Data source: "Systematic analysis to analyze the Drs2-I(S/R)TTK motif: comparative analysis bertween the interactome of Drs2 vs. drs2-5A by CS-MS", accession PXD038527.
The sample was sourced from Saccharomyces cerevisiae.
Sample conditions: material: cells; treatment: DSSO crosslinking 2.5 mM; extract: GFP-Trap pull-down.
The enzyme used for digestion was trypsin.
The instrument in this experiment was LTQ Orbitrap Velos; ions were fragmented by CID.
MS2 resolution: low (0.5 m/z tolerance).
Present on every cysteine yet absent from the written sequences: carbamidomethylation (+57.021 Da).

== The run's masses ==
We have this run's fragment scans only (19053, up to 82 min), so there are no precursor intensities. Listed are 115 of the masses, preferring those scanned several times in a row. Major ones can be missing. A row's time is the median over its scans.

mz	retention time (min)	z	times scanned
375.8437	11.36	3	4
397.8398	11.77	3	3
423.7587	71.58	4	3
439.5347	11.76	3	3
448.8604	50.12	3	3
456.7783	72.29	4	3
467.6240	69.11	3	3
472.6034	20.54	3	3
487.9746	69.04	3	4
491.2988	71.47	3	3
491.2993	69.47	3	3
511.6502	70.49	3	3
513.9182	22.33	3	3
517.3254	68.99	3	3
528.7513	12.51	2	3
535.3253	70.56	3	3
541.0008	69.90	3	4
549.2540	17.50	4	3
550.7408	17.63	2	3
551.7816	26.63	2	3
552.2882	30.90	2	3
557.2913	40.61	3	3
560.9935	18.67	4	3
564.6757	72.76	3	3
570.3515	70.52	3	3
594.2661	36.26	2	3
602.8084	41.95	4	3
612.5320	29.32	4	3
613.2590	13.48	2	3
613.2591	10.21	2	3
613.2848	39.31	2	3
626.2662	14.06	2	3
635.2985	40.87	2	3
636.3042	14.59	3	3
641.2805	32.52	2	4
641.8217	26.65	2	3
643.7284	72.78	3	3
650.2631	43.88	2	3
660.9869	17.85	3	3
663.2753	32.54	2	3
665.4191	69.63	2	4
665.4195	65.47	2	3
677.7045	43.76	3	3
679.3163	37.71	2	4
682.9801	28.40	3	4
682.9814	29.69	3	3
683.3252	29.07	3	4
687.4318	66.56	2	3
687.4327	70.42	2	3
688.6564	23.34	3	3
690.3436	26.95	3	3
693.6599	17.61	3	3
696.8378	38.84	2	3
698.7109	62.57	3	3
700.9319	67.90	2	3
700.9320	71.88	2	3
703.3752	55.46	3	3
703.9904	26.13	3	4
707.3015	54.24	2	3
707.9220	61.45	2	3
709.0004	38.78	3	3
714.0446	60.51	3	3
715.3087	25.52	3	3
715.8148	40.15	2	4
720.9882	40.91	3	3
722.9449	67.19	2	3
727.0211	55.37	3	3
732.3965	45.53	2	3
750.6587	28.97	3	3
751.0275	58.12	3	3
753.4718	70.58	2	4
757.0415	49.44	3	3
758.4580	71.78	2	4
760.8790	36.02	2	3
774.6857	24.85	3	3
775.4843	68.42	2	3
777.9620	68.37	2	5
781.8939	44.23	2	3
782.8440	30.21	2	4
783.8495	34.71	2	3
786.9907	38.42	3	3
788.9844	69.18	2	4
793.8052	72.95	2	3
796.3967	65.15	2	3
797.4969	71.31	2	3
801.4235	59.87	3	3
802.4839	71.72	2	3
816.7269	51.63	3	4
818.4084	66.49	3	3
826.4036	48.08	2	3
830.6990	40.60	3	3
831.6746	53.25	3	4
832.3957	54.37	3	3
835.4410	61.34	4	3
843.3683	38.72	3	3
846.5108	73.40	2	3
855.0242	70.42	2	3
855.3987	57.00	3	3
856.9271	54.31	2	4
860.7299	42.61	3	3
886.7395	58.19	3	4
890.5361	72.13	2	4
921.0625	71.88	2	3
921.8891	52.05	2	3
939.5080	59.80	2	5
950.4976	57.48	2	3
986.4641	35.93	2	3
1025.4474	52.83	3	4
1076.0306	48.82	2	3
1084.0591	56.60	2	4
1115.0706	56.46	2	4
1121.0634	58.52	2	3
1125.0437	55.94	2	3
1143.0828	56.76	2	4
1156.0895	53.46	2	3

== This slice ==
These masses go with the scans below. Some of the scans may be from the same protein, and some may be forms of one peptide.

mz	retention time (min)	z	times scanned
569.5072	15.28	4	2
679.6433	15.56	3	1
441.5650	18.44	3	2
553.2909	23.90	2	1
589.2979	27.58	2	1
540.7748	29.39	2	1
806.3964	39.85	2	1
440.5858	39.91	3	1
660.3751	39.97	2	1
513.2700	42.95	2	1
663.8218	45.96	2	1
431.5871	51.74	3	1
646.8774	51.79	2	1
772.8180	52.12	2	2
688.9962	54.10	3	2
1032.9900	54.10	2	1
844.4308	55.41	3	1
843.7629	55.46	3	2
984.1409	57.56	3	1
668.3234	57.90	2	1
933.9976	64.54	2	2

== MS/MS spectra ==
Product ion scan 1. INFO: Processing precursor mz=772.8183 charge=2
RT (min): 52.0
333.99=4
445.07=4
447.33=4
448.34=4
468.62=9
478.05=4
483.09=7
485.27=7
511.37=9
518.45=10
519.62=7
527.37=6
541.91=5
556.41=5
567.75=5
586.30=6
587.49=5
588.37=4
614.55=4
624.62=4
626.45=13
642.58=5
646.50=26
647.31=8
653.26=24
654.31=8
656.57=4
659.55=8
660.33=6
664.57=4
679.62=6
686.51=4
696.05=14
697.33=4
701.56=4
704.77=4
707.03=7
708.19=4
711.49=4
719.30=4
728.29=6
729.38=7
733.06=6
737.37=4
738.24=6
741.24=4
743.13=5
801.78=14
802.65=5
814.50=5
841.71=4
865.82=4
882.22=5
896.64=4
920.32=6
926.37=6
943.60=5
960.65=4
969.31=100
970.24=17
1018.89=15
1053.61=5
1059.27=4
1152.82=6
Sequences that fit: none found

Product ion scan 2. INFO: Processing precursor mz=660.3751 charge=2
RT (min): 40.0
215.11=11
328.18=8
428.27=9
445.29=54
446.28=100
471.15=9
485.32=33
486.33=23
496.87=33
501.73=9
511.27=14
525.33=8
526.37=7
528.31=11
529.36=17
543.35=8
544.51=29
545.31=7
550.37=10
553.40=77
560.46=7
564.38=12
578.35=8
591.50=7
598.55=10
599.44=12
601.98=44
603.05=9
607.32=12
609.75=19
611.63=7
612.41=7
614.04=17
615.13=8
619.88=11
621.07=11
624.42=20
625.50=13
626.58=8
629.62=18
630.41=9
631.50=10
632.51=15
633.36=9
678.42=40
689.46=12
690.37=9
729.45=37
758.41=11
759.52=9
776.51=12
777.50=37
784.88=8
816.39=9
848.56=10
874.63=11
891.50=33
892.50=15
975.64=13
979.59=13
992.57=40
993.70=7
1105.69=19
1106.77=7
Sequences that fit:
- TLLTNVNNFRK [very high]
What each peak is:
215.11=11 (b2)
328.18=8 (b3)
428.27=9 (none)
445.29=54 (none)
446.28=100 (y7++)
471.15=9 (none)
485.32=33 (none)
486.33=23 (none)
496.87=33 (y8++)
501.73=9 (none)
511.27=14 (none)
525.33=8 (b5-H2O)
526.37=7 (none)
528.31=11 (none)
529.36=17 (none)
543.35=8 (b5)
544.51=29 (none)
545.31=7 (none)
550.37=10 (none)
553.40=77 (y9++)
560.46=7 (none)
564.38=12 (y4)
578.35=8 (b10-H2O++)
591.50=7 (none)
598.55=10 (none)
599.44=12 (none)
601.98=44 (none)
603.05=9 (none)
607.32=12 (none)
609.75=19 (none)
611.63=7 (none)
612.41=7 (none)
614.04=17 (none)
615.13=8 (none)
619.88=11 (none)
621.07=11 (none)
624.42=20 (b6-H2O)
625.50=13 (none)
626.58=8 (none)
629.62=18 (none)
630.41=9 (none)
631.50=10 (none)
632.51=15 (none)
633.36=9 (none)
678.42=40 (y5)
689.46=12 (none)
690.37=9 (none)
729.45=37 (none)
758.41=11 (none)
759.52=9 (none)
776.51=12 (none)
777.50=37 (y6)
784.88=8 (none)
816.39=9 (none)
848.56=10 (none)
874.63=11 (none)
891.50=33 (y7)
892.50=15 (y7 13C)
975.64=13 (none)
979.59=13 (none)
992.57=40 (y8)
993.70=7 (y8 13C)
1105.69=19 (y9)
1106.77=7 (y9 13C)

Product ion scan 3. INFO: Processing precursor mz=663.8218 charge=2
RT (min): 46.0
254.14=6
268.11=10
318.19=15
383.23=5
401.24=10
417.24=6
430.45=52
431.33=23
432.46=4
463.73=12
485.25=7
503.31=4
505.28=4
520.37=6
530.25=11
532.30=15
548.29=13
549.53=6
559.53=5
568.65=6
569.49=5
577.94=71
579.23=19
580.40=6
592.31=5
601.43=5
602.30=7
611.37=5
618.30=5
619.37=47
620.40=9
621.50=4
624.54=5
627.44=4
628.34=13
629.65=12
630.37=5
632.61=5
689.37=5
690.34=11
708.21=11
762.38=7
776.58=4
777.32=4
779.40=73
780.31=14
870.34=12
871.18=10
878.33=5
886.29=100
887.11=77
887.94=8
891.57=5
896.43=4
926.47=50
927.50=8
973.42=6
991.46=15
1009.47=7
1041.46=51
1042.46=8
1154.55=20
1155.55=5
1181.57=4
Sequences that fit:
- ATLDFCSTLGNK [very high]
What each peak is:
254.14=6 (none)
268.11=10 (b3-H2O)
318.19=15 (y3)
383.23=5 (b4-H2O)
401.24=10 (b4)
417.24=6 (none)
430.45=52 (none)
431.33=23 (none)
432.46=4 (none)
463.73=12 (y8++)
485.25=7 (none)
503.31=4 (none)
505.28=4 (none)
520.37=6 (a5)
530.25=11 (b5-H2O)
532.30=15 (y5)
548.29=13 (b5)
549.53=6 (none)
559.53=5 (none)
568.65=6 (none)
569.49=5 (none)
577.94=71 (y10++)
579.23=19 (none)
580.40=6 (none)
592.31=5 (none)
601.43=5 (y6-H2O)
602.30=7 (y6-NH3)
611.37=5 (none)
618.30=5 (none)
619.37=47 (y6)
620.40=9 (y6 13C)
621.50=4 (none)
624.54=5 (none)
627.44=4 (none)
628.34=13 (y11++)
629.65=12 (none)
630.37=5 (none)
632.61=5 (none)
689.37=5 (none)
690.34=11 (b6-H2O)
708.21=11 (b6)
762.38=7 (y7-NH3)
776.58=4 (none)
777.32=4 (b7-H2O)
779.40=73 (y7)
780.31=14 (y7 13C)
870.34=12 (none)
871.18=10 (none)
878.33=5 (b8-H2O)
886.29=100 (none)
887.11=77 (none)
887.94=8 (none)
891.57=5 (none)
896.43=4 (b8)
926.47=50 (y8)
927.50=8 (y8 13C)
973.42=6 (none)
991.46=15 (b9-H2O)
1009.47=7 (b9)
1041.46=51 (y9)
1042.46=8 (y9 13C)
1154.55=20 (y10)
1155.55=5 (y10 13C)
1181.57=4 (none)

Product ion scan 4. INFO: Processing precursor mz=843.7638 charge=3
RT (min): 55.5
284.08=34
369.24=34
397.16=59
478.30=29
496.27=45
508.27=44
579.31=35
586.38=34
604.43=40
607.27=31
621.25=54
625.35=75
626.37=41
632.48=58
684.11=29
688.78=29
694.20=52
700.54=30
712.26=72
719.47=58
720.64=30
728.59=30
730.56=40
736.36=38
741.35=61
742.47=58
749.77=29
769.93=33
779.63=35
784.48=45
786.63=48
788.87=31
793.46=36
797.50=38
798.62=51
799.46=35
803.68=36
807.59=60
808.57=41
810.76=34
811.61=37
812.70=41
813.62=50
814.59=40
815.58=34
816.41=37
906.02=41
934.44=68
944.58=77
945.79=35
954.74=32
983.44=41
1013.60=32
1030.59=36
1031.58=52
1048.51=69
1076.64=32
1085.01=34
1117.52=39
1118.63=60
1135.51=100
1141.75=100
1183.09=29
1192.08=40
Sequences that fit:
- TDYKLPLISYSLSNTNN(deam)GGEITK [high]
- TDYKLPLISYSLSNTN(deam)NGGEITK [very low]
The peaks do not settle the modification site.
What each peak is, taking the likeliest candidate:
284.08=34 (none)
369.24=34 (none)
397.16=59 (none)
478.30=29 (none)
496.27=45 (none)
508.27=44 (b4)
579.31=35 (none)
586.38=34 (none)
604.43=40 (y6)
607.27=31 (none)
621.25=54 (b5)
625.35=75 (none)
626.37=41 (none)
632.48=58 (none)
684.11=29 (none)
688.78=29 (b12-H2O++)
694.20=52 (none)
700.54=30 (none)
712.26=72 (none)
719.47=58 (y7)
720.64=30 (y7 13C)
728.59=30 (none)
730.56=40 (none)
736.36=38 (none)
741.35=61 (none)
742.47=58 (none)
749.77=29 (y14++)
769.93=33 (none)
779.63=35 (none)
784.48=45 (none)
786.63=48 (none)
788.87=31 (none)
793.46=36 (y15++)
797.50=38 (none)
798.62=51 (b14++)
799.46=35 (none)
803.68=36 (none)
807.59=60 (none)
808.57=41 (none)
810.76=34 (none)
811.61=37 (none)
812.70=41 (none)
813.62=50 (none)
814.59=40 (none)
815.58=34 (none)
816.41=37 (none)
906.02=41 (b16++)
934.44=68 (y9)
944.58=77 (b8)
945.79=35 (none)
954.74=32 (none)
983.44=41 (none)
1013.60=32 (none)
1030.59=36 (none)
1031.58=52 (b9)
1048.51=69 (y10)
1076.64=32 (none)
1085.01=34 (b20++)
1117.52=39 (none)
1118.63=60 (none)
1135.51=100 (y11)
1141.75=100 (b21++)
1183.09=29 (b22-H2O++)
1192.08=40 (b22++)

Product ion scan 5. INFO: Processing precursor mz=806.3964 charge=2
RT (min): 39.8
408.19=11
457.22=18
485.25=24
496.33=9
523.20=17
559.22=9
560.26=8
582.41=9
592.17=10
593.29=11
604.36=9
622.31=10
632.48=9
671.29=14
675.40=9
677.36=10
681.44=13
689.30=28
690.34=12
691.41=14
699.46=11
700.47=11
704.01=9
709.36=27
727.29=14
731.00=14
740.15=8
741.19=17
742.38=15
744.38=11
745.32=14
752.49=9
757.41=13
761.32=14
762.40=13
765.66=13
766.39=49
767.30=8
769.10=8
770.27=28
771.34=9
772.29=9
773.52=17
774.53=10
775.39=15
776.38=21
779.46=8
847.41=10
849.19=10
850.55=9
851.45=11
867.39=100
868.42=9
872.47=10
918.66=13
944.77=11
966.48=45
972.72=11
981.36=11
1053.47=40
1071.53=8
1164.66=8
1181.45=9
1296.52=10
Sequences that fit:
- LTTDQSVTGSVDFNK [very high]
What each peak is:
408.19=11 (y3)
457.22=18 (none)
485.25=24 (none)
496.33=9 (none)
523.20=17 (y4)
559.22=9 (b5)
560.26=8 (none)
582.41=9 (none)
592.17=10 (none)
593.29=11 (none)
604.36=9 (none)
622.31=10 (y5)
632.48=9 (none)
671.29=14 (none)
675.40=9 (none)
677.36=10 (none)
681.44=13 (none)
689.30=28 (none)
690.34=12 (none)
691.41=14 (none)
699.46=11 (y13++)
700.47=11 (none)
704.01=9 (none)
709.36=27 (y6)
727.29=14 (b7-H2O)
731.00=14 (none)
740.15=8 (none)
741.19=17 (none)
742.38=15 (none)
744.38=11 (none)
745.32=14 (b7)
752.49=9 (none)
757.41=13 (none)
761.32=14 (none)
762.40=13 (none)
765.66=13 (none)
766.39=49 (y7)
767.30=8 (y7 13C)
769.10=8 (none)
770.27=28 (none)
771.34=9 (none)
772.29=9 (none)
773.52=17 (none)
774.53=10 (none)
775.39=15 (none)
776.38=21 (none)
779.46=8 (none)
847.41=10 (none)
849.19=10 (none)
850.55=9 (none)
851.45=11 (none)
867.39=100 (y8)
868.42=9 (y8 13C)
872.47=10 (none)
918.66=13 (none)
944.77=11 (none)
966.48=45 (y9)
972.72=11 (none)
981.36=11 (none)
1053.47=40 (y10)
1071.53=8 (b11-H2O)
1164.66=8 (y11-NH3)
1181.45=9 (y11)
1296.52=10 (y12)

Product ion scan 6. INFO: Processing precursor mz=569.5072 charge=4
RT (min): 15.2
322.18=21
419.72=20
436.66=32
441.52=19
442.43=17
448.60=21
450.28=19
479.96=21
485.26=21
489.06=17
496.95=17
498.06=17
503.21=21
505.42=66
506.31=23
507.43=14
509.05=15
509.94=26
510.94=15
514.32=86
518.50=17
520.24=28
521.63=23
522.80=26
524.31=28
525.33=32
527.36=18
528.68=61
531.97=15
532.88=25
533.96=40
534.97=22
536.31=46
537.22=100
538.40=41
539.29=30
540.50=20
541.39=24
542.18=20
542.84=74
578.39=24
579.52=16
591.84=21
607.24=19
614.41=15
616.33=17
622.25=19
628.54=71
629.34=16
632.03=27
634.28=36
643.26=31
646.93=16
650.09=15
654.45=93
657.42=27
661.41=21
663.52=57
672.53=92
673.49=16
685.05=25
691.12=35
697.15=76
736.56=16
Sequences that fit:
- DATSQEN(deam)GQSTQQQQPPHHR [high]
- DATSQENGQ(deam)STQQQQPPHHR [very low]
The peaks do not settle the modification site.
What each peak is, taking the likeliest candidate:
322.18=21 (none)
419.72=20 (none)
436.66=32 (none)
441.52=19 (none)
442.43=17 (none)
448.60=21 (none)
450.28=19 (none)
479.96=21 (none)
485.26=21 (none)
489.06=17 (none)
496.95=17 (none)
498.06=17 (none)
503.21=21 (b5)
505.42=66 (none)
506.31=23 (none)
507.43=14 (none)
509.05=15 (none)
509.94=26 (none)
510.94=15 (none)
514.32=86 (none)
518.50=17 (none)
520.24=28 (none)
521.63=23 (none)
522.80=26 (none)
524.31=28 (none)
525.33=32 (none)
527.36=18 (none)
528.68=61 (none)
531.97=15 (none)
532.88=25 (none)
533.96=40 (none)
534.97=22 (none)
536.31=46 (none)
537.22=100 (none)
538.40=41 (none)
539.29=30 (none)
540.50=20 (none)
541.39=24 (none)
542.18=20 (none)
542.84=74 (none)
578.39=24 (none)
579.52=16 (none)
591.84=21 (none)
607.24=19 (none)
614.41=15 (none)
616.33=17 (none)
622.25=19 (none)
628.54=71 (none)
629.34=16 (none)
632.03=27 (none)
634.28=36 (none)
643.26=31 (y5)
646.93=16 (none)
650.09=15 (none)
654.45=93 (none)
657.42=27 (none)
661.41=21 (none)
663.52=57 (y17+++ or y11-H2O++)
672.53=92 (y11++)
673.49=16 (none)
685.05=25 (none)
691.12=35 (none)
697.15=76 (y18+++)
736.56=16 (y12++)

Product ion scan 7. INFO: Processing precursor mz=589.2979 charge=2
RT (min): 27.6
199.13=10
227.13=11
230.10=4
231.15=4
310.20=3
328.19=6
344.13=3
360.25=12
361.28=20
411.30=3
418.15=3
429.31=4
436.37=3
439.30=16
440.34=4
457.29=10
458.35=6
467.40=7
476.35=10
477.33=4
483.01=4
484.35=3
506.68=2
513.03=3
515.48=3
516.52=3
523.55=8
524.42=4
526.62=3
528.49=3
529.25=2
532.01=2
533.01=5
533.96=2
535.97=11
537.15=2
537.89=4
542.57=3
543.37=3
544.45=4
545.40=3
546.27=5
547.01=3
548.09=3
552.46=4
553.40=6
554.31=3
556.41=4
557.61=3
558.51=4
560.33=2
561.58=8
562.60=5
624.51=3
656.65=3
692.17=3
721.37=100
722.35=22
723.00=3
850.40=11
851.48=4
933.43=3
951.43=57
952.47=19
Sequences that fit:
- IITEPTSTCR [very high]
What each peak is:
199.13=10 (a2)
227.13=11 (b2)
230.10=4 (none)
231.15=4 (none)
310.20=3 (b3-H2O)
328.19=6 (b3)
344.13=3 (none)
360.25=12 (none)
361.28=20 (y6++)
411.30=3 (none)
418.15=3 (none)
429.31=4 (a4)
436.37=3 (none)
439.30=16 (b4-H2O)
440.34=4 (b4-H2O 13C)
457.29=10 (b4)
458.35=6 (none)
467.40=7 (none)
476.35=10 (y8++)
477.33=4 (none)
483.01=4 (none)
484.35=3 (none)
506.68=2 (none)
513.03=3 (none)
515.48=3 (none)
516.52=3 (none)
523.55=8 (none)
524.42=4 (none)
526.62=3 (none)
528.49=3 (none)
529.25=2 (none)
532.01=2 (none)
533.01=5 (none)
533.96=2 (none)
535.97=11 (none)
537.15=2 (none)
537.89=4 (none)
542.57=3 (none)
543.37=3 (none)
544.45=4 (none)
545.40=3 (none)
546.27=5 (none)
547.01=3 (none)
548.09=3 (none)
552.46=4 (none)
553.40=6 (none)
554.31=3 (none)
556.41=4 (none)
557.61=3 (none)
558.51=4 (none)
560.33=2 (none)
561.58=8 (none)
562.60=5 (none)
624.51=3 (none)
656.65=3 (none)
692.17=3 (none)
721.37=100 (y6)
722.35=22 (y6 13C)
723.00=3 (none)
850.40=11 (y7)
851.48=4 (y7 13C)
933.43=3 (y8-H2O)
951.43=57 (y8)
952.47=19 (y8 13C)

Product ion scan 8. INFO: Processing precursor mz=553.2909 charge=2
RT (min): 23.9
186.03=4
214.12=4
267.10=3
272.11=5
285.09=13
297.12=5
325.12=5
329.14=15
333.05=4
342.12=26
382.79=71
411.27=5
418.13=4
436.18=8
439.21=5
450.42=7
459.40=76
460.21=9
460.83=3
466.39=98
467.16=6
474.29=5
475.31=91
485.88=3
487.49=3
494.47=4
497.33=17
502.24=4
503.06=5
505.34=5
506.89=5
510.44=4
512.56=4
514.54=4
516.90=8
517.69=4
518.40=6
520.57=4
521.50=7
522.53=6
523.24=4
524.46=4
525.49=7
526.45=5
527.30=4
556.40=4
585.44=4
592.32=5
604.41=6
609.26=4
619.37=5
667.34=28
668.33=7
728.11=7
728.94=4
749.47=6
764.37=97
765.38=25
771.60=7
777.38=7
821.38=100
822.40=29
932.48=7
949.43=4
Sequences that fit:
- RDGPASFSLR [very high]
What each peak is:
186.03=4 (none)
214.12=4 (none)
267.10=3 (none)
272.11=5 (b2)
285.09=13 (none)
297.12=5 (none)
325.12=5 (none)
329.14=15 (b3)
333.05=4 (none)
342.12=26 (none)
382.79=71 (none)
411.27=5 (none)
418.13=4 (none)
436.18=8 (none)
439.21=5 (none)
450.42=7 (none)
459.40=76 (none)
460.21=9 (none)
460.83=3 (none)
466.39=98 (b9++ or y9-H2O++)
467.16=6 (none)
474.29=5 (none)
475.31=91 (y9++)
485.88=3 (none)
487.49=3 (none)
494.47=4 (none)
497.33=17 (b5)
502.24=4 (none)
503.06=5 (none)
505.34=5 (y4-NH3)
506.89=5 (none)
510.44=4 (none)
512.56=4 (none)
514.54=4 (none)
516.90=8 (none)
517.69=4 (none)
518.40=6 (none)
520.57=4 (none)
521.50=7 (none)
522.53=6 (none)
523.24=4 (none)
524.46=4 (none)
525.49=7 (none)
526.45=5 (none)
527.30=4 (none)
556.40=4 (none)
585.44=4 (none)
592.32=5 (y5-NH3)
604.41=6 (none)
609.26=4 (y5)
619.37=5 (none)
667.34=28 (none)
668.33=7 (none)
728.11=7 (none)
728.94=4 (none)
749.47=6 (none)
764.37=97 (none)
765.38=25 (none)
771.60=7 (none)
777.38=7 (y7)
821.38=100 (none)
822.40=29 (none)
932.48=7 (y9-NH3)
949.43=4 (y9)

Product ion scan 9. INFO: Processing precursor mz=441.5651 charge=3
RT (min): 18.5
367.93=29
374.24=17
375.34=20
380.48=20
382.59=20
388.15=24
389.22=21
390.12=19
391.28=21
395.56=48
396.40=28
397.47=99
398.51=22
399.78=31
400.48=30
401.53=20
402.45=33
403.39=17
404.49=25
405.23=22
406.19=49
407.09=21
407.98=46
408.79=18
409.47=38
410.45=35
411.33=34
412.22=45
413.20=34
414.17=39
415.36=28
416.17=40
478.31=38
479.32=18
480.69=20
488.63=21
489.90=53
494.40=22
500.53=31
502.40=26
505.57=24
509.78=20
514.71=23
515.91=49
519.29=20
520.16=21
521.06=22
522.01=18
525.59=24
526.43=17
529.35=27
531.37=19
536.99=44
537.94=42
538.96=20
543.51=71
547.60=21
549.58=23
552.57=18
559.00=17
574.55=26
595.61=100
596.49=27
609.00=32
Sequences that fit: no confident match

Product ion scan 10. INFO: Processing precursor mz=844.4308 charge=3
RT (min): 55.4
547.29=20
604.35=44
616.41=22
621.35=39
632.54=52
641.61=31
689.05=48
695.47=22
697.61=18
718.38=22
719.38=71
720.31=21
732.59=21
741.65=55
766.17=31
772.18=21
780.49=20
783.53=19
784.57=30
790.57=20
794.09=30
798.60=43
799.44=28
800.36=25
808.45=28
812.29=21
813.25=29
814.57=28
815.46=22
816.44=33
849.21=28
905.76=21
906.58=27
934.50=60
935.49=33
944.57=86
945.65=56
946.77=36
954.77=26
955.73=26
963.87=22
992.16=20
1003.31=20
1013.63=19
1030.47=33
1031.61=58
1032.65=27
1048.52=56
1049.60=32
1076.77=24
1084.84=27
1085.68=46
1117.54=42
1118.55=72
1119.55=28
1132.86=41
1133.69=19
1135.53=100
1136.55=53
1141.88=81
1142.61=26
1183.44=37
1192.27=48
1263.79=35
Sequences that fit:
- TDYKLPLISYSLSNTNN(deam)GGEITK picked at isotope +2 [high]
What each peak is:
547.29=20 (y5)
604.35=44 (y6)
616.41=22 (none)
621.35=39 (b5)
632.54=52 (none)
641.61=31 (b11++)
689.05=48 (none)
695.47=22 (none)
697.61=18 (none)
718.38=22 (b6)
719.38=71 (y7)
720.31=21 (y7 13C)
732.59=21 (b13-H2O++)
741.65=55 (b13++)
766.17=31 (none)
772.18=21 (none)
780.49=20 (none)
783.53=19 (none)
784.57=30 (none)
790.57=20 (none)
794.09=30 (none)
798.60=43 (b14++)
799.44=28 (none)
800.36=25 (none)
808.45=28 (none)
812.29=21 (none)
813.25=29 (none)
814.57=28 (none)
815.46=22 (none)
816.44=33 (none)
849.21=28 (b15++)
905.76=21 (none)
906.58=27 (none)
934.50=60 (y9)
935.49=33 (y9 13C)
944.57=86 (b8)
945.65=56 (b8 13C)
946.77=36 (none)
954.77=26 (none)
955.73=26 (none)
963.87=22 (none)
992.16=20 (b18++)
1003.31=20 (none)
1013.63=19 (b9-H2O)
1030.47=33 (none)
1031.61=58 (b9)
1032.65=27 (b9 13C)
1048.52=56 (y10)
1049.60=32 (y10 13C)
1076.77=24 (none)
1084.84=27 (none)
1085.68=46 (none)
1117.54=42 (none)
1118.55=72 (none)
1119.55=28 (none)
1132.86=41 (none)
1133.69=19 (none)
1135.53=100 (y11)
1136.55=53 (y11 13C)
1141.88=81 (b21++)
1142.61=26 (none)
1183.44=37 (none)
1192.27=48 (b22++)
1263.79=35 (none)

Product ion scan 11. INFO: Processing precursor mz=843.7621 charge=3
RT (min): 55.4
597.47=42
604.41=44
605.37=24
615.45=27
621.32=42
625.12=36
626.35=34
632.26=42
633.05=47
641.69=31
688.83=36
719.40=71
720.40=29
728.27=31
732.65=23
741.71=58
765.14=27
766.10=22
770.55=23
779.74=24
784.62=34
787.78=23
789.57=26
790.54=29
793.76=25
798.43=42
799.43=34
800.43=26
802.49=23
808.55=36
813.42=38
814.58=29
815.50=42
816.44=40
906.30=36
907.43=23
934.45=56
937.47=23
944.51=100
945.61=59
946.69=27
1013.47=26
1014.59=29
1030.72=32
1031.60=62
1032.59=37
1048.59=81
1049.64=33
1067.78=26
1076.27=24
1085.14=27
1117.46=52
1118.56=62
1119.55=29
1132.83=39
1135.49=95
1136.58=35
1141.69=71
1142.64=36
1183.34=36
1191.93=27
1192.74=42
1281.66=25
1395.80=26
The same precursor as scan 4 and at about the same time. The peaks in common include scan 4's b21++, b22++, y6, y7, y9, y10, y11 and y15++.
Sequences that fit:
- TDYKLPLISYSLSNTNN(deam)GGEITK [high]
What each peak is:
597.47=42 (none)
604.41=44 (y6)
605.37=24 (none)
615.45=27 (none)
621.32=42 (b5)
625.12=36 (y12++)
626.35=34 (none)
632.26=42 (none)
633.05=47 (none)
641.69=31 (b11++)
688.83=36 (none)
719.40=71 (y7)
720.40=29 (y7 13C)
728.27=31 (none)
732.65=23 (b13-H2O++)
741.71=58 (b13++)
765.14=27 (none)
766.10=22 (none)
770.55=23 (none)
779.74=24 (none)
784.62=34 (none)
787.78=23 (none)
789.57=26 (b14-H2O++)
790.54=29 (none)
793.76=25 (y15++)
798.43=42 (b14++)
799.43=34 (none)
800.43=26 (none)
802.49=23 (none)
808.55=36 (none)
813.42=38 (b7-H2O)
814.58=29 (none)
815.50=42 (none)
816.44=40 (none)
906.30=36 (b16++ or y17++)
907.43=23 (none)
934.45=56 (y9)
937.47=23 (none)
944.51=100 (b8)
945.61=59 (b8 13C)
946.69=27 (none)
1013.47=26 (none)
1014.59=29 (b9-NH3)
1030.72=32 (none)
1031.60=62 (b9)
1032.59=37 (b9 13C)
1048.59=81 (y10)
1049.64=33 (y10 13C)
1067.78=26 (none)
1076.27=24 (none)
1085.14=27 (b20++)
1117.46=52 (none)
1118.56=62 (none)
1119.55=29 (none)
1132.83=39 (none)
1135.49=95 (y11)
1136.58=35 (y11 13C)
1141.69=71 (b21++)
1142.64=36 (none)
1183.34=36 (none)
1191.93=27 (b22++)
1192.74=42 (none)
1281.66=25 (b11)
1395.80=26 (none)

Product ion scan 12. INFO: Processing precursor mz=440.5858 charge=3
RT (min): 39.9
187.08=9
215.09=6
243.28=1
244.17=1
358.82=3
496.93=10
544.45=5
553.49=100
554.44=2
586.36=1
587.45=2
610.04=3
Same neutral mass as scan 2, in a different charge state and at about the same time. Recurring here: scan 2's b2, y8++ and y9++.
Sequences that fit:
- TLLTNVNNFRK [high]
What each peak is:
187.08=9 (a2)
215.09=6 (b2)
243.28=1 (none)
244.17=1 (none)
358.82=3 (none)
496.93=10 (y8++)
544.45=5 (y9-H2O++)
553.49=100 (y9++)
554.44=2 (none)
586.36=1 (none)
587.45=2 (none)
610.04=3 (y10++)

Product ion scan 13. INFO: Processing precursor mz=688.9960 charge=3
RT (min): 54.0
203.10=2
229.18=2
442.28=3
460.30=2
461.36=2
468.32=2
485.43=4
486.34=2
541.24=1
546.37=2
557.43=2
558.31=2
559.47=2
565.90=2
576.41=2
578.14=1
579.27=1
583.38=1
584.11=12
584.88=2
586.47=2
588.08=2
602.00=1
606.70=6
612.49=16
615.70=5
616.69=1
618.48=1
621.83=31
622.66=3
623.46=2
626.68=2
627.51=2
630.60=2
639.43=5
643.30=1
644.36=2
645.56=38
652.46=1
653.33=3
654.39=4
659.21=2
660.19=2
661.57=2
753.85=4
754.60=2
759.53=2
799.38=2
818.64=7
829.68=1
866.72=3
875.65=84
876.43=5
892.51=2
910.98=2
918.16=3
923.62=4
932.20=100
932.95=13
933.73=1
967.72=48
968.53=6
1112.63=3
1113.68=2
Sequences that fit:
- SDDAKVEEAREEFENIAL [high]
What each peak is:
203.10=2 (none)
229.18=2 (none)
442.28=3 (none)
460.30=2 (none)
461.36=2 (none)
468.32=2 (none)
485.43=4 (none)
486.34=2 (none)
541.24=1 (none)
546.37=2 (none)
557.43=2 (none)
558.31=2 (none)
559.47=2 (none)
565.90=2 (none)
576.41=2 (none)
578.14=1 (none)
579.27=1 (none)
583.38=1 (none)
584.11=12 (b15+++)
584.88=2 (none)
586.47=2 (none)
588.08=2 (none)
602.00=1 (none)
606.70=6 (none)
612.49=16 (none)
615.70=5 (none)
616.69=1 (none)
618.48=1 (none)
621.83=31 (y16+++ or b16+++)
622.66=3 (none)
623.46=2 (none)
626.68=2 (none)
627.51=2 (none)
630.60=2 (none)
639.43=5 (none)
643.30=1 (none)
644.36=2 (none)
645.56=38 (b17+++)
652.46=1 (none)
653.33=3 (none)
654.39=4 (none)
659.21=2 (none)
660.19=2 (none)
661.57=2 (none)
753.85=4 (b13++)
754.60=2 (none)
759.53=2 (none)
799.38=2 (none)
818.64=7 (none)
829.68=1 (none)
866.72=3 (none)
875.65=84 (b15++)
876.43=5 (none)
892.51=2 (none)
910.98=2 (none)
918.16=3 (none)
923.62=4 (none)
932.20=100 (y16++ or b16++)
932.95=13 (none)
933.73=1 (none)
967.72=48 (b17++)
968.53=6 (none)
1112.63=3 (none)
1113.68=2 (none)

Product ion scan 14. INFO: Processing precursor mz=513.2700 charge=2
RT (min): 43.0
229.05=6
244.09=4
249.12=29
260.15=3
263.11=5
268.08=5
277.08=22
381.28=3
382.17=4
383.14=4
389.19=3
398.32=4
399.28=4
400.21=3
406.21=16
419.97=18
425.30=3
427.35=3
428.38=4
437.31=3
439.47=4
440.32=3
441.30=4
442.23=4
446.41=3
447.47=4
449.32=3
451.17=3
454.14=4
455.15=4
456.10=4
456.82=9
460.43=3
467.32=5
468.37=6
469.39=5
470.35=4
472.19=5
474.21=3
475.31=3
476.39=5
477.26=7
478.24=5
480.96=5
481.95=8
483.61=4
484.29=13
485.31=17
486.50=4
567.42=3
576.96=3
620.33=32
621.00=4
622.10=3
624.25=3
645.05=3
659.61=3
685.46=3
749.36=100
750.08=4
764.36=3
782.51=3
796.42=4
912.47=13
Sequences that fit:
- IYEISCLK [high]
What each peak is:
229.05=6 (none)
244.09=4 (none)
249.12=29 (a2)
260.15=3 (y2)
263.11=5 (none)
268.08=5 (none)
277.08=22 (b2)
381.28=3 (none)
382.17=4 (none)
383.14=4 (none)
389.19=3 (none)
398.32=4 (none)
399.28=4 (none)
400.21=3 (none)
406.21=16 (b3)
419.97=18 (none)
425.30=3 (none)
427.35=3 (none)
428.38=4 (none)
437.31=3 (none)
439.47=4 (none)
440.32=3 (none)
441.30=4 (none)
442.23=4 (none)
446.41=3 (none)
447.47=4 (none)
449.32=3 (none)
451.17=3 (none)
454.14=4 (none)
455.15=4 (none)
456.10=4 (none)
456.82=9 (y7++)
460.43=3 (none)
467.32=5 (none)
468.37=6 (none)
469.39=5 (none)
470.35=4 (none)
472.19=5 (none)
474.21=3 (none)
475.31=3 (none)
476.39=5 (none)
477.26=7 (none)
478.24=5 (none)
480.96=5 (none)
481.95=8 (none)
483.61=4 (none)
484.29=13 (none)
485.31=17 (none)
486.50=4 (none)
567.42=3 (none)
576.96=3 (none)
620.33=32 (y5)
621.00=4 (none)
622.10=3 (none)
624.25=3 (none)
645.05=3 (none)
659.61=3 (none)
685.46=3 (none)
749.36=100 (y6)
750.08=4 (none)
764.36=3 (none)
782.51=3 (none)
796.42=4 (none)
912.47=13 (y7)

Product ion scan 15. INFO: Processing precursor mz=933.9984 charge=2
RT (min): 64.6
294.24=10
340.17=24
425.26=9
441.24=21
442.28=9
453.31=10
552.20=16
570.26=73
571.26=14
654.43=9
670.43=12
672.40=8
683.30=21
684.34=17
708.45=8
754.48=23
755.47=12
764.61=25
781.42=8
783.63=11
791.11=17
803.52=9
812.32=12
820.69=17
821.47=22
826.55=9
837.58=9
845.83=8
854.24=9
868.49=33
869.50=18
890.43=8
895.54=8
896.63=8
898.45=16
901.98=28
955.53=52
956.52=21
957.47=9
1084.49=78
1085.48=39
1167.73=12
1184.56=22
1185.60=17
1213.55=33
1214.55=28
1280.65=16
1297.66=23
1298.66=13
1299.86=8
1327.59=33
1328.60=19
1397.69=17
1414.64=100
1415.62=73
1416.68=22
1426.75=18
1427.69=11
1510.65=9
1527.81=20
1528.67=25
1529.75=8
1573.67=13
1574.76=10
Sequences that fit:
- ILLISNEESNAIEFFK [very high]
What each peak is:
294.24=10 (y2)
340.17=24 (b3)
425.26=9 (a4)
441.24=21 (y3)
442.28=9 (none)
453.31=10 (b4)
552.20=16 (none)
570.26=73 (y4)
571.26=14 (y4 13C)
654.43=9 (b6)
670.43=12 (none)
672.40=8 (none)
683.30=21 (y5)
684.34=17 (none)
708.45=8 (none)
754.48=23 (y6)
755.47=12 (none)
764.61=25 (y13++)
781.42=8 (none)
783.63=11 (none)
791.11=17 (none)
803.52=9 (none)
812.32=12 (none)
820.69=17 (none)
821.47=22 (none)
826.55=9 (none)
837.58=9 (none)
845.83=8 (none)
854.24=9 (none)
868.49=33 (y7)
869.50=18 (y7 13C)
890.43=8 (none)
895.54=8 (b8-NH3)
896.63=8 (none)
898.45=16 (none)
901.98=28 (none)
955.53=52 (y8)
956.52=21 (y8 13C)
957.47=9 (none)
1084.49=78 (y9)
1085.48=39 (y9 13C)
1167.73=12 (none)
1184.56=22 (b11)
1185.60=17 (b11 13C)
1213.55=33 (y10)
1214.55=28 (y10 13C)
1280.65=16 (b12-NH3)
1297.66=23 (b12)
1298.66=13 (b12 13C)
1299.86=8 (none)
1327.59=33 (y11)
1328.60=19 (y11 13C)
1397.69=17 (none)
1414.64=100 (y12)
1415.62=73 (y12 13C)
1416.68=22 (none)
1426.75=18 (b13)
1427.69=11 (b13 13C)
1510.65=9 (y13-NH3)
1527.81=20 (y13)
1528.67=25 (none)
1529.75=8 (none)
1573.67=13 (b14)
1574.76=10 (b14 13C)

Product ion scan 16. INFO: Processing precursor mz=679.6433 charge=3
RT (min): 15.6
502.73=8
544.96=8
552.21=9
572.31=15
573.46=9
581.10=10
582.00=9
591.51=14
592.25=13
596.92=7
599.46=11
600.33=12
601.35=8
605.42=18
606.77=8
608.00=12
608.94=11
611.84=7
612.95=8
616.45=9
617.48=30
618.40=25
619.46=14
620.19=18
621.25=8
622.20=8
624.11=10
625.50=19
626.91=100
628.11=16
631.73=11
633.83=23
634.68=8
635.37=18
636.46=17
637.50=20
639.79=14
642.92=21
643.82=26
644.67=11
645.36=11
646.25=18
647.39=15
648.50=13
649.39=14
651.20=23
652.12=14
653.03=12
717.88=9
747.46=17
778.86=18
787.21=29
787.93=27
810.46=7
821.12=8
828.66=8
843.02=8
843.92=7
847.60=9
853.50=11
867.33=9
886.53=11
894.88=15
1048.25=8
Sequences that fit:
- FTSKPQDENNEEGNN(deam)GKK [low]
What each peak is:
502.73=8 (none)
544.96=8 (none)
552.21=9 (none)
572.31=15 (none)
573.46=9 (none)
581.10=10 (none)
582.00=9 (none)
591.51=14 (none)
592.25=13 (none)
596.92=7 (none)
599.46=11 (none)
600.33=12 (y6-H2O)
601.35=8 (none)
605.42=18 (none)
606.77=8 (none)
608.00=12 (none)
608.94=11 (none)
611.84=7 (none)
612.95=8 (none)
616.45=9 (none)
617.48=30 (y11++)
618.40=25 (none)
619.46=14 (none)
620.19=18 (none)
621.25=8 (none)
622.20=8 (none)
624.11=10 (none)
625.50=19 (none)
626.91=100 (none)
628.11=16 (none)
631.73=11 (none)
633.83=23 (none)
634.68=8 (none)
635.37=18 (none)
636.46=17 (none)
637.50=20 (none)
639.79=14 (none)
642.92=21 (none)
643.82=26 (none)
644.67=11 (none)
645.36=11 (none)
646.25=18 (none)
647.39=15 (none)
648.50=13 (none)
649.39=14 (none)
651.20=23 (none)
652.12=14 (none)
653.03=12 (none)
717.88=9 (none)
747.46=17 (y7)
778.86=18 (none)
787.21=29 (none)
787.93=27 (none)
810.46=7 (none)
821.12=8 (none)
828.66=8 (none)
843.02=8 (none)
843.92=7 (none)
847.60=9 (none)
853.50=11 (b15++)
867.33=9 (none)
886.53=11 (none)
894.88=15 (y16++)
1048.25=8 (none)

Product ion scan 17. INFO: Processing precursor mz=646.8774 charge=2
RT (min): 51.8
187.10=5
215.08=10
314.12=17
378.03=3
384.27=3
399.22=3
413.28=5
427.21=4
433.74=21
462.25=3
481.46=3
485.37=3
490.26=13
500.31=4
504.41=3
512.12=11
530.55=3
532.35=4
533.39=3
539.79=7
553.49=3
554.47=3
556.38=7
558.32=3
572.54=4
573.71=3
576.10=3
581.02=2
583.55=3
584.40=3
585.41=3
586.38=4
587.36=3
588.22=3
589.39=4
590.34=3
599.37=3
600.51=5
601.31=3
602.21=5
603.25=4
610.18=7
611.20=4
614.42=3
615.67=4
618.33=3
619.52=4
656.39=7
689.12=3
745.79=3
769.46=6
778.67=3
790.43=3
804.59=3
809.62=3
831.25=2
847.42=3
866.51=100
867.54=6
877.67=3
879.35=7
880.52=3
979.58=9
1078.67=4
Sequences that fit:
- TLVIPIGHWTR [very high]
What each peak is:
187.10=5 (a2)
215.08=10 (b2)
314.12=17 (b3)
378.03=3 (none)
384.27=3 (none)
399.22=3 (none)
413.28=5 (none)
427.21=4 (none)
433.74=21 (y7++)
462.25=3 (y3)
481.46=3 (none)
485.37=3 (none)
490.26=13 (y8++)
500.31=4 (none)
504.41=3 (none)
512.12=11 (none)
530.55=3 (none)
532.35=4 (none)
533.39=3 (none)
539.79=7 (none)
553.49=3 (none)
554.47=3 (none)
556.38=7 (none)
558.32=3 (none)
572.54=4 (none)
573.71=3 (none)
576.10=3 (none)
581.02=2 (none)
583.55=3 (none)
584.40=3 (none)
585.41=3 (none)
586.38=4 (none)
587.36=3 (none)
588.22=3 (none)
589.39=4 (none)
590.34=3 (none)
599.37=3 (y4)
600.51=5 (none)
601.31=3 (none)
602.21=5 (none)
603.25=4 (none)
610.18=7 (none)
611.20=4 (none)
614.42=3 (none)
615.67=4 (none)
618.33=3 (none)
619.52=4 (b6-H2O)
656.39=7 (y5)
689.12=3 (none)
745.79=3 (none)
769.46=6 (y6)
778.67=3 (none)
790.43=3 (none)
804.59=3 (none)
809.62=3 (none)
831.25=2 (none)
847.42=3 (none)
866.51=100 (y7)
867.54=6 (y7 13C)
877.67=3 (none)
879.35=7 (none)
880.52=3 (none)
979.58=9 (y8)
1078.67=4 (y9)

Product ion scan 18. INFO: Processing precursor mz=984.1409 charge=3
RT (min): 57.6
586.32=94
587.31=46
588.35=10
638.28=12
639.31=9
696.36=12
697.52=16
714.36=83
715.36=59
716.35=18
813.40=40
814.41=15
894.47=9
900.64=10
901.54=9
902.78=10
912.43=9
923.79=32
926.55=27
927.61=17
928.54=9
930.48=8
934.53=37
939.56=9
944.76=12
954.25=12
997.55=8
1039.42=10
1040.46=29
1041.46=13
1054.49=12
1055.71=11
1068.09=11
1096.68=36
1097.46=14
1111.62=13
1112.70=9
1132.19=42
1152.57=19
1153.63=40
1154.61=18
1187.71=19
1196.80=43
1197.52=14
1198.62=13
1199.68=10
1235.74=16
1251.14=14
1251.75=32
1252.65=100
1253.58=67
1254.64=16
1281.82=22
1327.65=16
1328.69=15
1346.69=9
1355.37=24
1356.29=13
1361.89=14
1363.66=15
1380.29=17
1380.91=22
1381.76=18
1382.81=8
Sequences that fit:
- QLFGIEAGMDNLKAVQEDEDEGVTVSR [high]
What each peak is:
586.32=94 (none)
587.31=46 (none)
588.35=10 (none)
638.28=12 (none)
639.31=9 (none)
696.36=12 (none)
697.52=16 (none)
714.36=83 (none)
715.36=59 (none)
716.35=18 (none)
813.40=40 (none)
814.41=15 (none)
894.47=9 (none)
900.64=10 (none)
901.54=9 (none)
902.78=10 (none)
912.43=9 (none)
923.79=32 (none)
926.55=27 (none)
927.61=17 (none)
928.54=9 (none)
930.48=8 (b9-NH3)
934.53=37 (none)
939.56=9 (none)
944.76=12 (none)
954.25=12 (none)
997.55=8 (none)
1039.42=10 (none)
1040.46=29 (none)
1041.46=13 (none)
1054.49=12 (none)
1055.71=11 (none)
1068.09=11 (y19++)
1096.68=36 (y20++)
1097.46=14 (none)
1111.62=13 (none)
1112.70=9 (none)
1132.19=42 (y21++)
1152.57=19 (none)
1153.63=40 (none)
1154.61=18 (none)
1187.71=19 (none)
1196.80=43 (y22++)
1197.52=14 (none)
1198.62=13 (none)
1199.68=10 (none)
1235.74=16 (none)
1251.14=14 (none)
1251.75=32 (none)
1252.65=100 (none)
1253.58=67 (none)
1254.64=16 (none)
1281.82=22 (y24++)
1327.65=16 (none)
1328.69=15 (none)
1346.69=9 (none)
1355.37=24 (y25++)
1356.29=13 (none)
1361.89=14 (none)
1363.66=15 (y12)
1380.29=17 (none)
1380.91=22 (none)
1381.76=18 (none)
1382.81=8 (none)

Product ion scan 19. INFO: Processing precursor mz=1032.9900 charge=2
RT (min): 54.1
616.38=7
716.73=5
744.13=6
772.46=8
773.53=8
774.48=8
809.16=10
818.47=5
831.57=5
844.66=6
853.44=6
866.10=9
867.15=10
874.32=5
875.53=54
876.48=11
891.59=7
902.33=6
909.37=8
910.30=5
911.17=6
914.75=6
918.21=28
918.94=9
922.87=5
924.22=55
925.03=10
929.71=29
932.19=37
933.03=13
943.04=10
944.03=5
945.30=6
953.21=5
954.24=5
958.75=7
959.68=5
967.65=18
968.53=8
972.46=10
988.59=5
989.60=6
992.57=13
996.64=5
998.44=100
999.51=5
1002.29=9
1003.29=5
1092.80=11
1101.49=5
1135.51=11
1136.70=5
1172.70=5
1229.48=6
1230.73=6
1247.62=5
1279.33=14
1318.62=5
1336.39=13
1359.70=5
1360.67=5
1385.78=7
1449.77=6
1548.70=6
Sequences that fit:
- SDDAKVEEAREEFENIAL [very high]
What each peak is:
616.38=7 (b6)
716.73=5 (none)
744.13=6 (none)
772.46=8 (none)
773.53=8 (none)
774.48=8 (none)
809.16=10 (none)
818.47=5 (none)
831.57=5 (none)
844.66=6 (none)
853.44=6 (none)
866.10=9 (none)
867.15=10 (none)
874.32=5 (b8)
875.53=54 (b15++)
876.48=11 (none)
891.59=7 (none)
902.33=6 (none)
909.37=8 (none)
910.30=5 (none)
911.17=6 (none)
914.75=6 (none)
918.21=28 (none)
918.94=9 (none)
922.87=5 (none)
924.22=55 (none)
925.03=10 (none)
929.71=29 (none)
932.19=37 (y16++ or b16++)
933.03=13 (none)
943.04=10 (none)
944.03=5 (none)
945.30=6 (b9)
953.21=5 (none)
954.24=5 (none)
958.75=7 (none)
959.68=5 (none)
967.65=18 (b17++)
968.53=8 (none)
972.46=10 (none)
988.59=5 (none)
989.60=6 (y17++)
992.57=13 (none)
996.64=5 (none)
998.44=100 (none)
999.51=5 (none)
1002.29=9 (none)
1003.29=5 (none)
1092.80=11 (none)
1101.49=5 (b10)
1135.51=11 (none)
1136.70=5 (none)
1172.70=5 (none)
1229.48=6 (none)
1230.73=6 (b11)
1247.62=5 (none)
1279.33=14 (none)
1318.62=5 (none)
1336.39=13 (none)
1359.70=5 (b12)
1360.67=5 (b12 13C)
1385.78=7 (none)
1449.77=6 (y12)
1548.70=6 (y13)

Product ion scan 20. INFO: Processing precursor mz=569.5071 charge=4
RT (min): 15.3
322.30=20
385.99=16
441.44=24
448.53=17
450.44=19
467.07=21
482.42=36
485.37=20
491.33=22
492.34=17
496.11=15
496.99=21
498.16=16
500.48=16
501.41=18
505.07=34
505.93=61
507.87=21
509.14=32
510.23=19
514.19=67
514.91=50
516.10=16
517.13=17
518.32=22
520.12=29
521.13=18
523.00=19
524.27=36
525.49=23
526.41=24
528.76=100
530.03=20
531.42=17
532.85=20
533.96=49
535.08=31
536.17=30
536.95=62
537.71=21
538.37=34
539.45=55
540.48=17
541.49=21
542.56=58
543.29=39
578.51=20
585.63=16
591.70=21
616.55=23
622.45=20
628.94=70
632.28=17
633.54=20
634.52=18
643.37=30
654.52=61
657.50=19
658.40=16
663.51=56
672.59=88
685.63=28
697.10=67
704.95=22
Sequences that fit:
- DATSQEN(deam)GQSTQQQQPPHHR [high]
- DATSQENGQ(deam)STQQQQPPHHR [very low]
The peaks do not settle the modification site.
What each peak is, taking the likeliest candidate:
322.30=20 (none)
385.99=16 (none)
441.44=24 (none)
448.53=17 (none)
450.44=19 (none)
467.07=21 (none)
482.42=36 (none)
485.37=20 (none)
491.33=22 (none)
492.34=17 (none)
496.11=15 (none)
496.99=21 (none)
498.16=16 (none)
500.48=16 (none)
501.41=18 (none)
505.07=34 (none)
505.93=61 (none)
507.87=21 (none)
509.14=32 (none)
510.23=19 (none)
514.19=67 (none)
514.91=50 (none)
516.10=16 (none)
517.13=17 (none)
518.32=22 (none)
520.12=29 (none)
521.13=18 (none)
523.00=19 (none)
524.27=36 (none)
525.49=23 (none)
526.41=24 (none)
528.76=100 (none)
530.03=20 (none)
531.42=17 (none)
532.85=20 (none)
533.96=49 (none)
535.08=31 (none)
536.17=30 (none)
536.95=62 (none)
537.71=21 (none)
538.37=34 (none)
539.45=55 (none)
540.48=17 (none)
541.49=21 (none)
542.56=58 (none)
543.29=39 (none)
578.51=20 (none)
585.63=16 (none)
591.70=21 (none)
616.55=23 (none)
622.45=20 (none)
628.94=70 (y10++)
632.28=17 (b6)
633.54=20 (none)
634.52=18 (none)
643.37=30 (y5)
654.52=61 (none)
657.50=19 (none)
658.40=16 (none)
663.51=56 (none)
672.59=88 (y11++)
685.63=28 (none)
697.10=67 (none)
704.95=22 (none)

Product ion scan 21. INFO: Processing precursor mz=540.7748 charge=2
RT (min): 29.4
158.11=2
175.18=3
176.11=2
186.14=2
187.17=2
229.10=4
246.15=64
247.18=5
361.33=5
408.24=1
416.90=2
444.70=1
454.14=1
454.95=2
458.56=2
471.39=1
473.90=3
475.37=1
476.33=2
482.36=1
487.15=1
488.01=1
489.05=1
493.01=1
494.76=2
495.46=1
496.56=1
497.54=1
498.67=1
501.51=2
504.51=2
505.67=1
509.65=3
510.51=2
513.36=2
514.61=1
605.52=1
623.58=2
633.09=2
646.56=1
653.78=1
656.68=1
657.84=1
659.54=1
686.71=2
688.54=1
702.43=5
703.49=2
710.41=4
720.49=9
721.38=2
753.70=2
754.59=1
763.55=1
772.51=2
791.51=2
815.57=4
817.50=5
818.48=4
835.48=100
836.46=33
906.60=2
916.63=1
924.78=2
Sequences that fit:
- FTISRDN(deam)AR [very high]
What each peak is:
158.11=2 (none)
175.18=3 (y1)
176.11=2 (none)
186.14=2 (none)
187.17=2 (none)
229.10=4 (none)
246.15=64 (y2)
247.18=5 (none)
361.33=5 (y3)
408.24=1 (none)
416.90=2 (none)
444.70=1 (none)
454.14=1 (none)
454.95=2 (none)
458.56=2 (none)
471.39=1 (none)
473.90=3 (none)
475.37=1 (none)
476.33=2 (y4)
482.36=1 (none)
487.15=1 (none)
488.01=1 (none)
489.05=1 (none)
493.01=1 (none)
494.76=2 (none)
495.46=1 (none)
496.56=1 (none)
497.54=1 (none)
498.67=1 (none)
501.51=2 (none)
504.51=2 (none)
505.67=1 (none)
509.65=3 (none)
510.51=2 (none)
513.36=2 (none)
514.61=1 (none)
605.52=1 (none)
623.58=2 (none)
633.09=2 (none)
646.56=1 (none)
653.78=1 (none)
656.68=1 (none)
657.84=1 (none)
659.54=1 (none)
686.71=2 (none)
688.54=1 (none)
702.43=5 (none)
703.49=2 (none)
710.41=4 (none)
720.49=9 (b6)
721.38=2 (b6 13C)
753.70=2 (none)
754.59=1 (none)
763.55=1 (none)
772.51=2 (none)
791.51=2 (none)
815.57=4 (y7-NH3)
817.50=5 (b7-H2O)
818.48=4 (none)
835.48=100 (b7)
836.46=33 (b7 13C)
906.60=2 (b8)
916.63=1 (none)
924.78=2 (none)

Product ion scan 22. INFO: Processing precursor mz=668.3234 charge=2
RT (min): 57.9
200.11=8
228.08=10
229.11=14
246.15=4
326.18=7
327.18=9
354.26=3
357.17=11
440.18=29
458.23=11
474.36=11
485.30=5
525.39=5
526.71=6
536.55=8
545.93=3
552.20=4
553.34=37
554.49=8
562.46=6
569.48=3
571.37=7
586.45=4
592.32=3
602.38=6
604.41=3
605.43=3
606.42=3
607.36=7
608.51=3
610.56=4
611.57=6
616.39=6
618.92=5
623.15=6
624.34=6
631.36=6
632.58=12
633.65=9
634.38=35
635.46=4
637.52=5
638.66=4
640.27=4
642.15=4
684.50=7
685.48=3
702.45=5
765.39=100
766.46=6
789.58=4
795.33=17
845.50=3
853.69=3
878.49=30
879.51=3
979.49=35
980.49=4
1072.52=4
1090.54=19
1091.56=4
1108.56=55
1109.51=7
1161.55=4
Sequences that fit:
- NIETIMCDIAR [very high]
What each peak is:
200.11=8 (a2)
228.08=10 (b2)
229.11=14 (y2-NH3)
246.15=4 (y2)
326.18=7 (none)
327.18=9 (none)
354.26=3 (none)
357.17=11 (b3)
440.18=29 (b4-H2O)
458.23=11 (b4)
474.36=11 (y4)
485.30=5 (none)
525.39=5 (none)
526.71=6 (none)
536.55=8 (none)
545.93=3 (none)
552.20=4 (none)
553.34=37 (b5-H2O)
554.49=8 (b5-H2O 13C)
562.46=6 (none)
569.48=3 (none)
571.37=7 (b5)
586.45=4 (none)
592.32=3 (none)
602.38=6 (none)
604.41=3 (none)
605.43=3 (none)
606.42=3 (none)
607.36=7 (none)
608.51=3 (none)
610.56=4 (none)
611.57=6 (none)
616.39=6 (y5-H2O)
618.92=5 (none)
623.15=6 (none)
624.34=6 (none)
631.36=6 (none)
632.58=12 (none)
633.65=9 (none)
634.38=35 (y5)
635.46=4 (y5 13C)
637.52=5 (none)
638.66=4 (none)
640.27=4 (none)
642.15=4 (none)
684.50=7 (b6-H2O)
685.48=3 (none)
702.45=5 (b6)
765.39=100 (y6)
766.46=6 (y6 13C)
789.58=4 (none)
795.33=17 (none)
845.50=3 (none)
853.69=3 (none)
878.49=30 (y7)
879.51=3 (y7 13C)
979.49=35 (y8)
980.49=4 (y8 13C)
1072.52=4 (b9-H2O)
1090.54=19 (b9)
1091.56=4 (none)
1108.56=55 (y9)
1109.51=7 (y9 13C)
1161.55=4 (b10)

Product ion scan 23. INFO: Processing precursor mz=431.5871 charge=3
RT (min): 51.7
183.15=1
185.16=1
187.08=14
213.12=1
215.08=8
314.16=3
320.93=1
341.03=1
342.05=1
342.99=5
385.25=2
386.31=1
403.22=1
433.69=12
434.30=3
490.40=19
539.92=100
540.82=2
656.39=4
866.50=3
The same neutral mass as scan 17, at another charge and at about the same time. Recurring here: scan 17's b2, b3, y5, y7, y7++ and y8++.
Sequences that fit:
- TLVIPIGHWTR [very high]
What each peak is:
183.15=1 (none)
185.16=1 (none)
187.08=14 (a2)
213.12=1 (none)
215.08=8 (b2)
314.16=3 (b3)
320.93=1 (none)
341.03=1 (none)
342.05=1 (none)
342.99=5 (none)
385.25=2 (none)
386.31=1 (none)
403.22=1 (none)
433.69=12 (y7++)
434.30=3 (none)
490.40=19 (y8++)
539.92=100 (y9++)
540.82=2 (none)
656.39=4 (y5)
866.50=3 (y7)

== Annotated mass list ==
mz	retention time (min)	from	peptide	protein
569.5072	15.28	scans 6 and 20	DATSQEN(deam)GQSTQQQQPPHHR (site uncertain)	SRO9
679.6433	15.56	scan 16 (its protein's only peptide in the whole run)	FTSKPQDENNEEGNN(deam)GKK (uncertain)	CIC1, if the peptide is right (rests on one peptide)
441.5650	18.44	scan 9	not assigned	-
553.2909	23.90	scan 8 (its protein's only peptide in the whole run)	RDGPASFSLR	SMC6 (rests on one peptide)
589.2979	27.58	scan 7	IITEPTSTCR	TRS120
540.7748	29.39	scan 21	FTISRDN(deam)AR	-
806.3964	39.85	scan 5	LTTDQSVTGSVDFNK	TRS120
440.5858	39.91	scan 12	TLLTNVNNFRK	RGD2
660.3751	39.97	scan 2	TLLTNVNNFRK	RGD2
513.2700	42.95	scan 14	IYEISCLK	TRS120
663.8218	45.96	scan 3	ATLDFCSTLGNK	RGD2
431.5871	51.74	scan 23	TLVIPIGHWTR	TRS120
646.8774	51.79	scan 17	TLVIPIGHWTR	TRS120
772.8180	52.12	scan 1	not assigned	-
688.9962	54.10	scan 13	SDDAKVEEAREEFENIAL	SMI1
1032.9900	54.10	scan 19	SDDAKVEEAREEFENIAL	SMI1
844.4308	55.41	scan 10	TDYKLPLISYSLSNTNN(deam)GGEITK picked at isotope +2	RGD2
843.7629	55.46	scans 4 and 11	TDYKLPLISYSLSNTNN(deam)GGEITK (site uncertain)	RGD2
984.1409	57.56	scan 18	QLFGIEAGMDNLKAVQEDEDEGVTVSR	RGD2
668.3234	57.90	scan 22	NIETIMCDIAR	TRS120
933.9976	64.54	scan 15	ILLISNEESNAIEFFK	RCY1

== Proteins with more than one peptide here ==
- Scans 2, 3, 4, 10, 11, 12 and 18: 4 peptides of Rho-GTPase-activating protein RGD2 (RGD2, P43556). These scans cover residues 51-77, 125-135, 220-242 and 407-418 of its 714 residues.
- Scans 5, 7, 14, 17, 22 and 23: 5 peptides of Trafficking protein particle complex II-specific subunit 120 (TRS120, Q04183). These scans cover residues 18-28, 156-166, 795-802, 1137-1151 and 1192-1201 of its 1289 residues.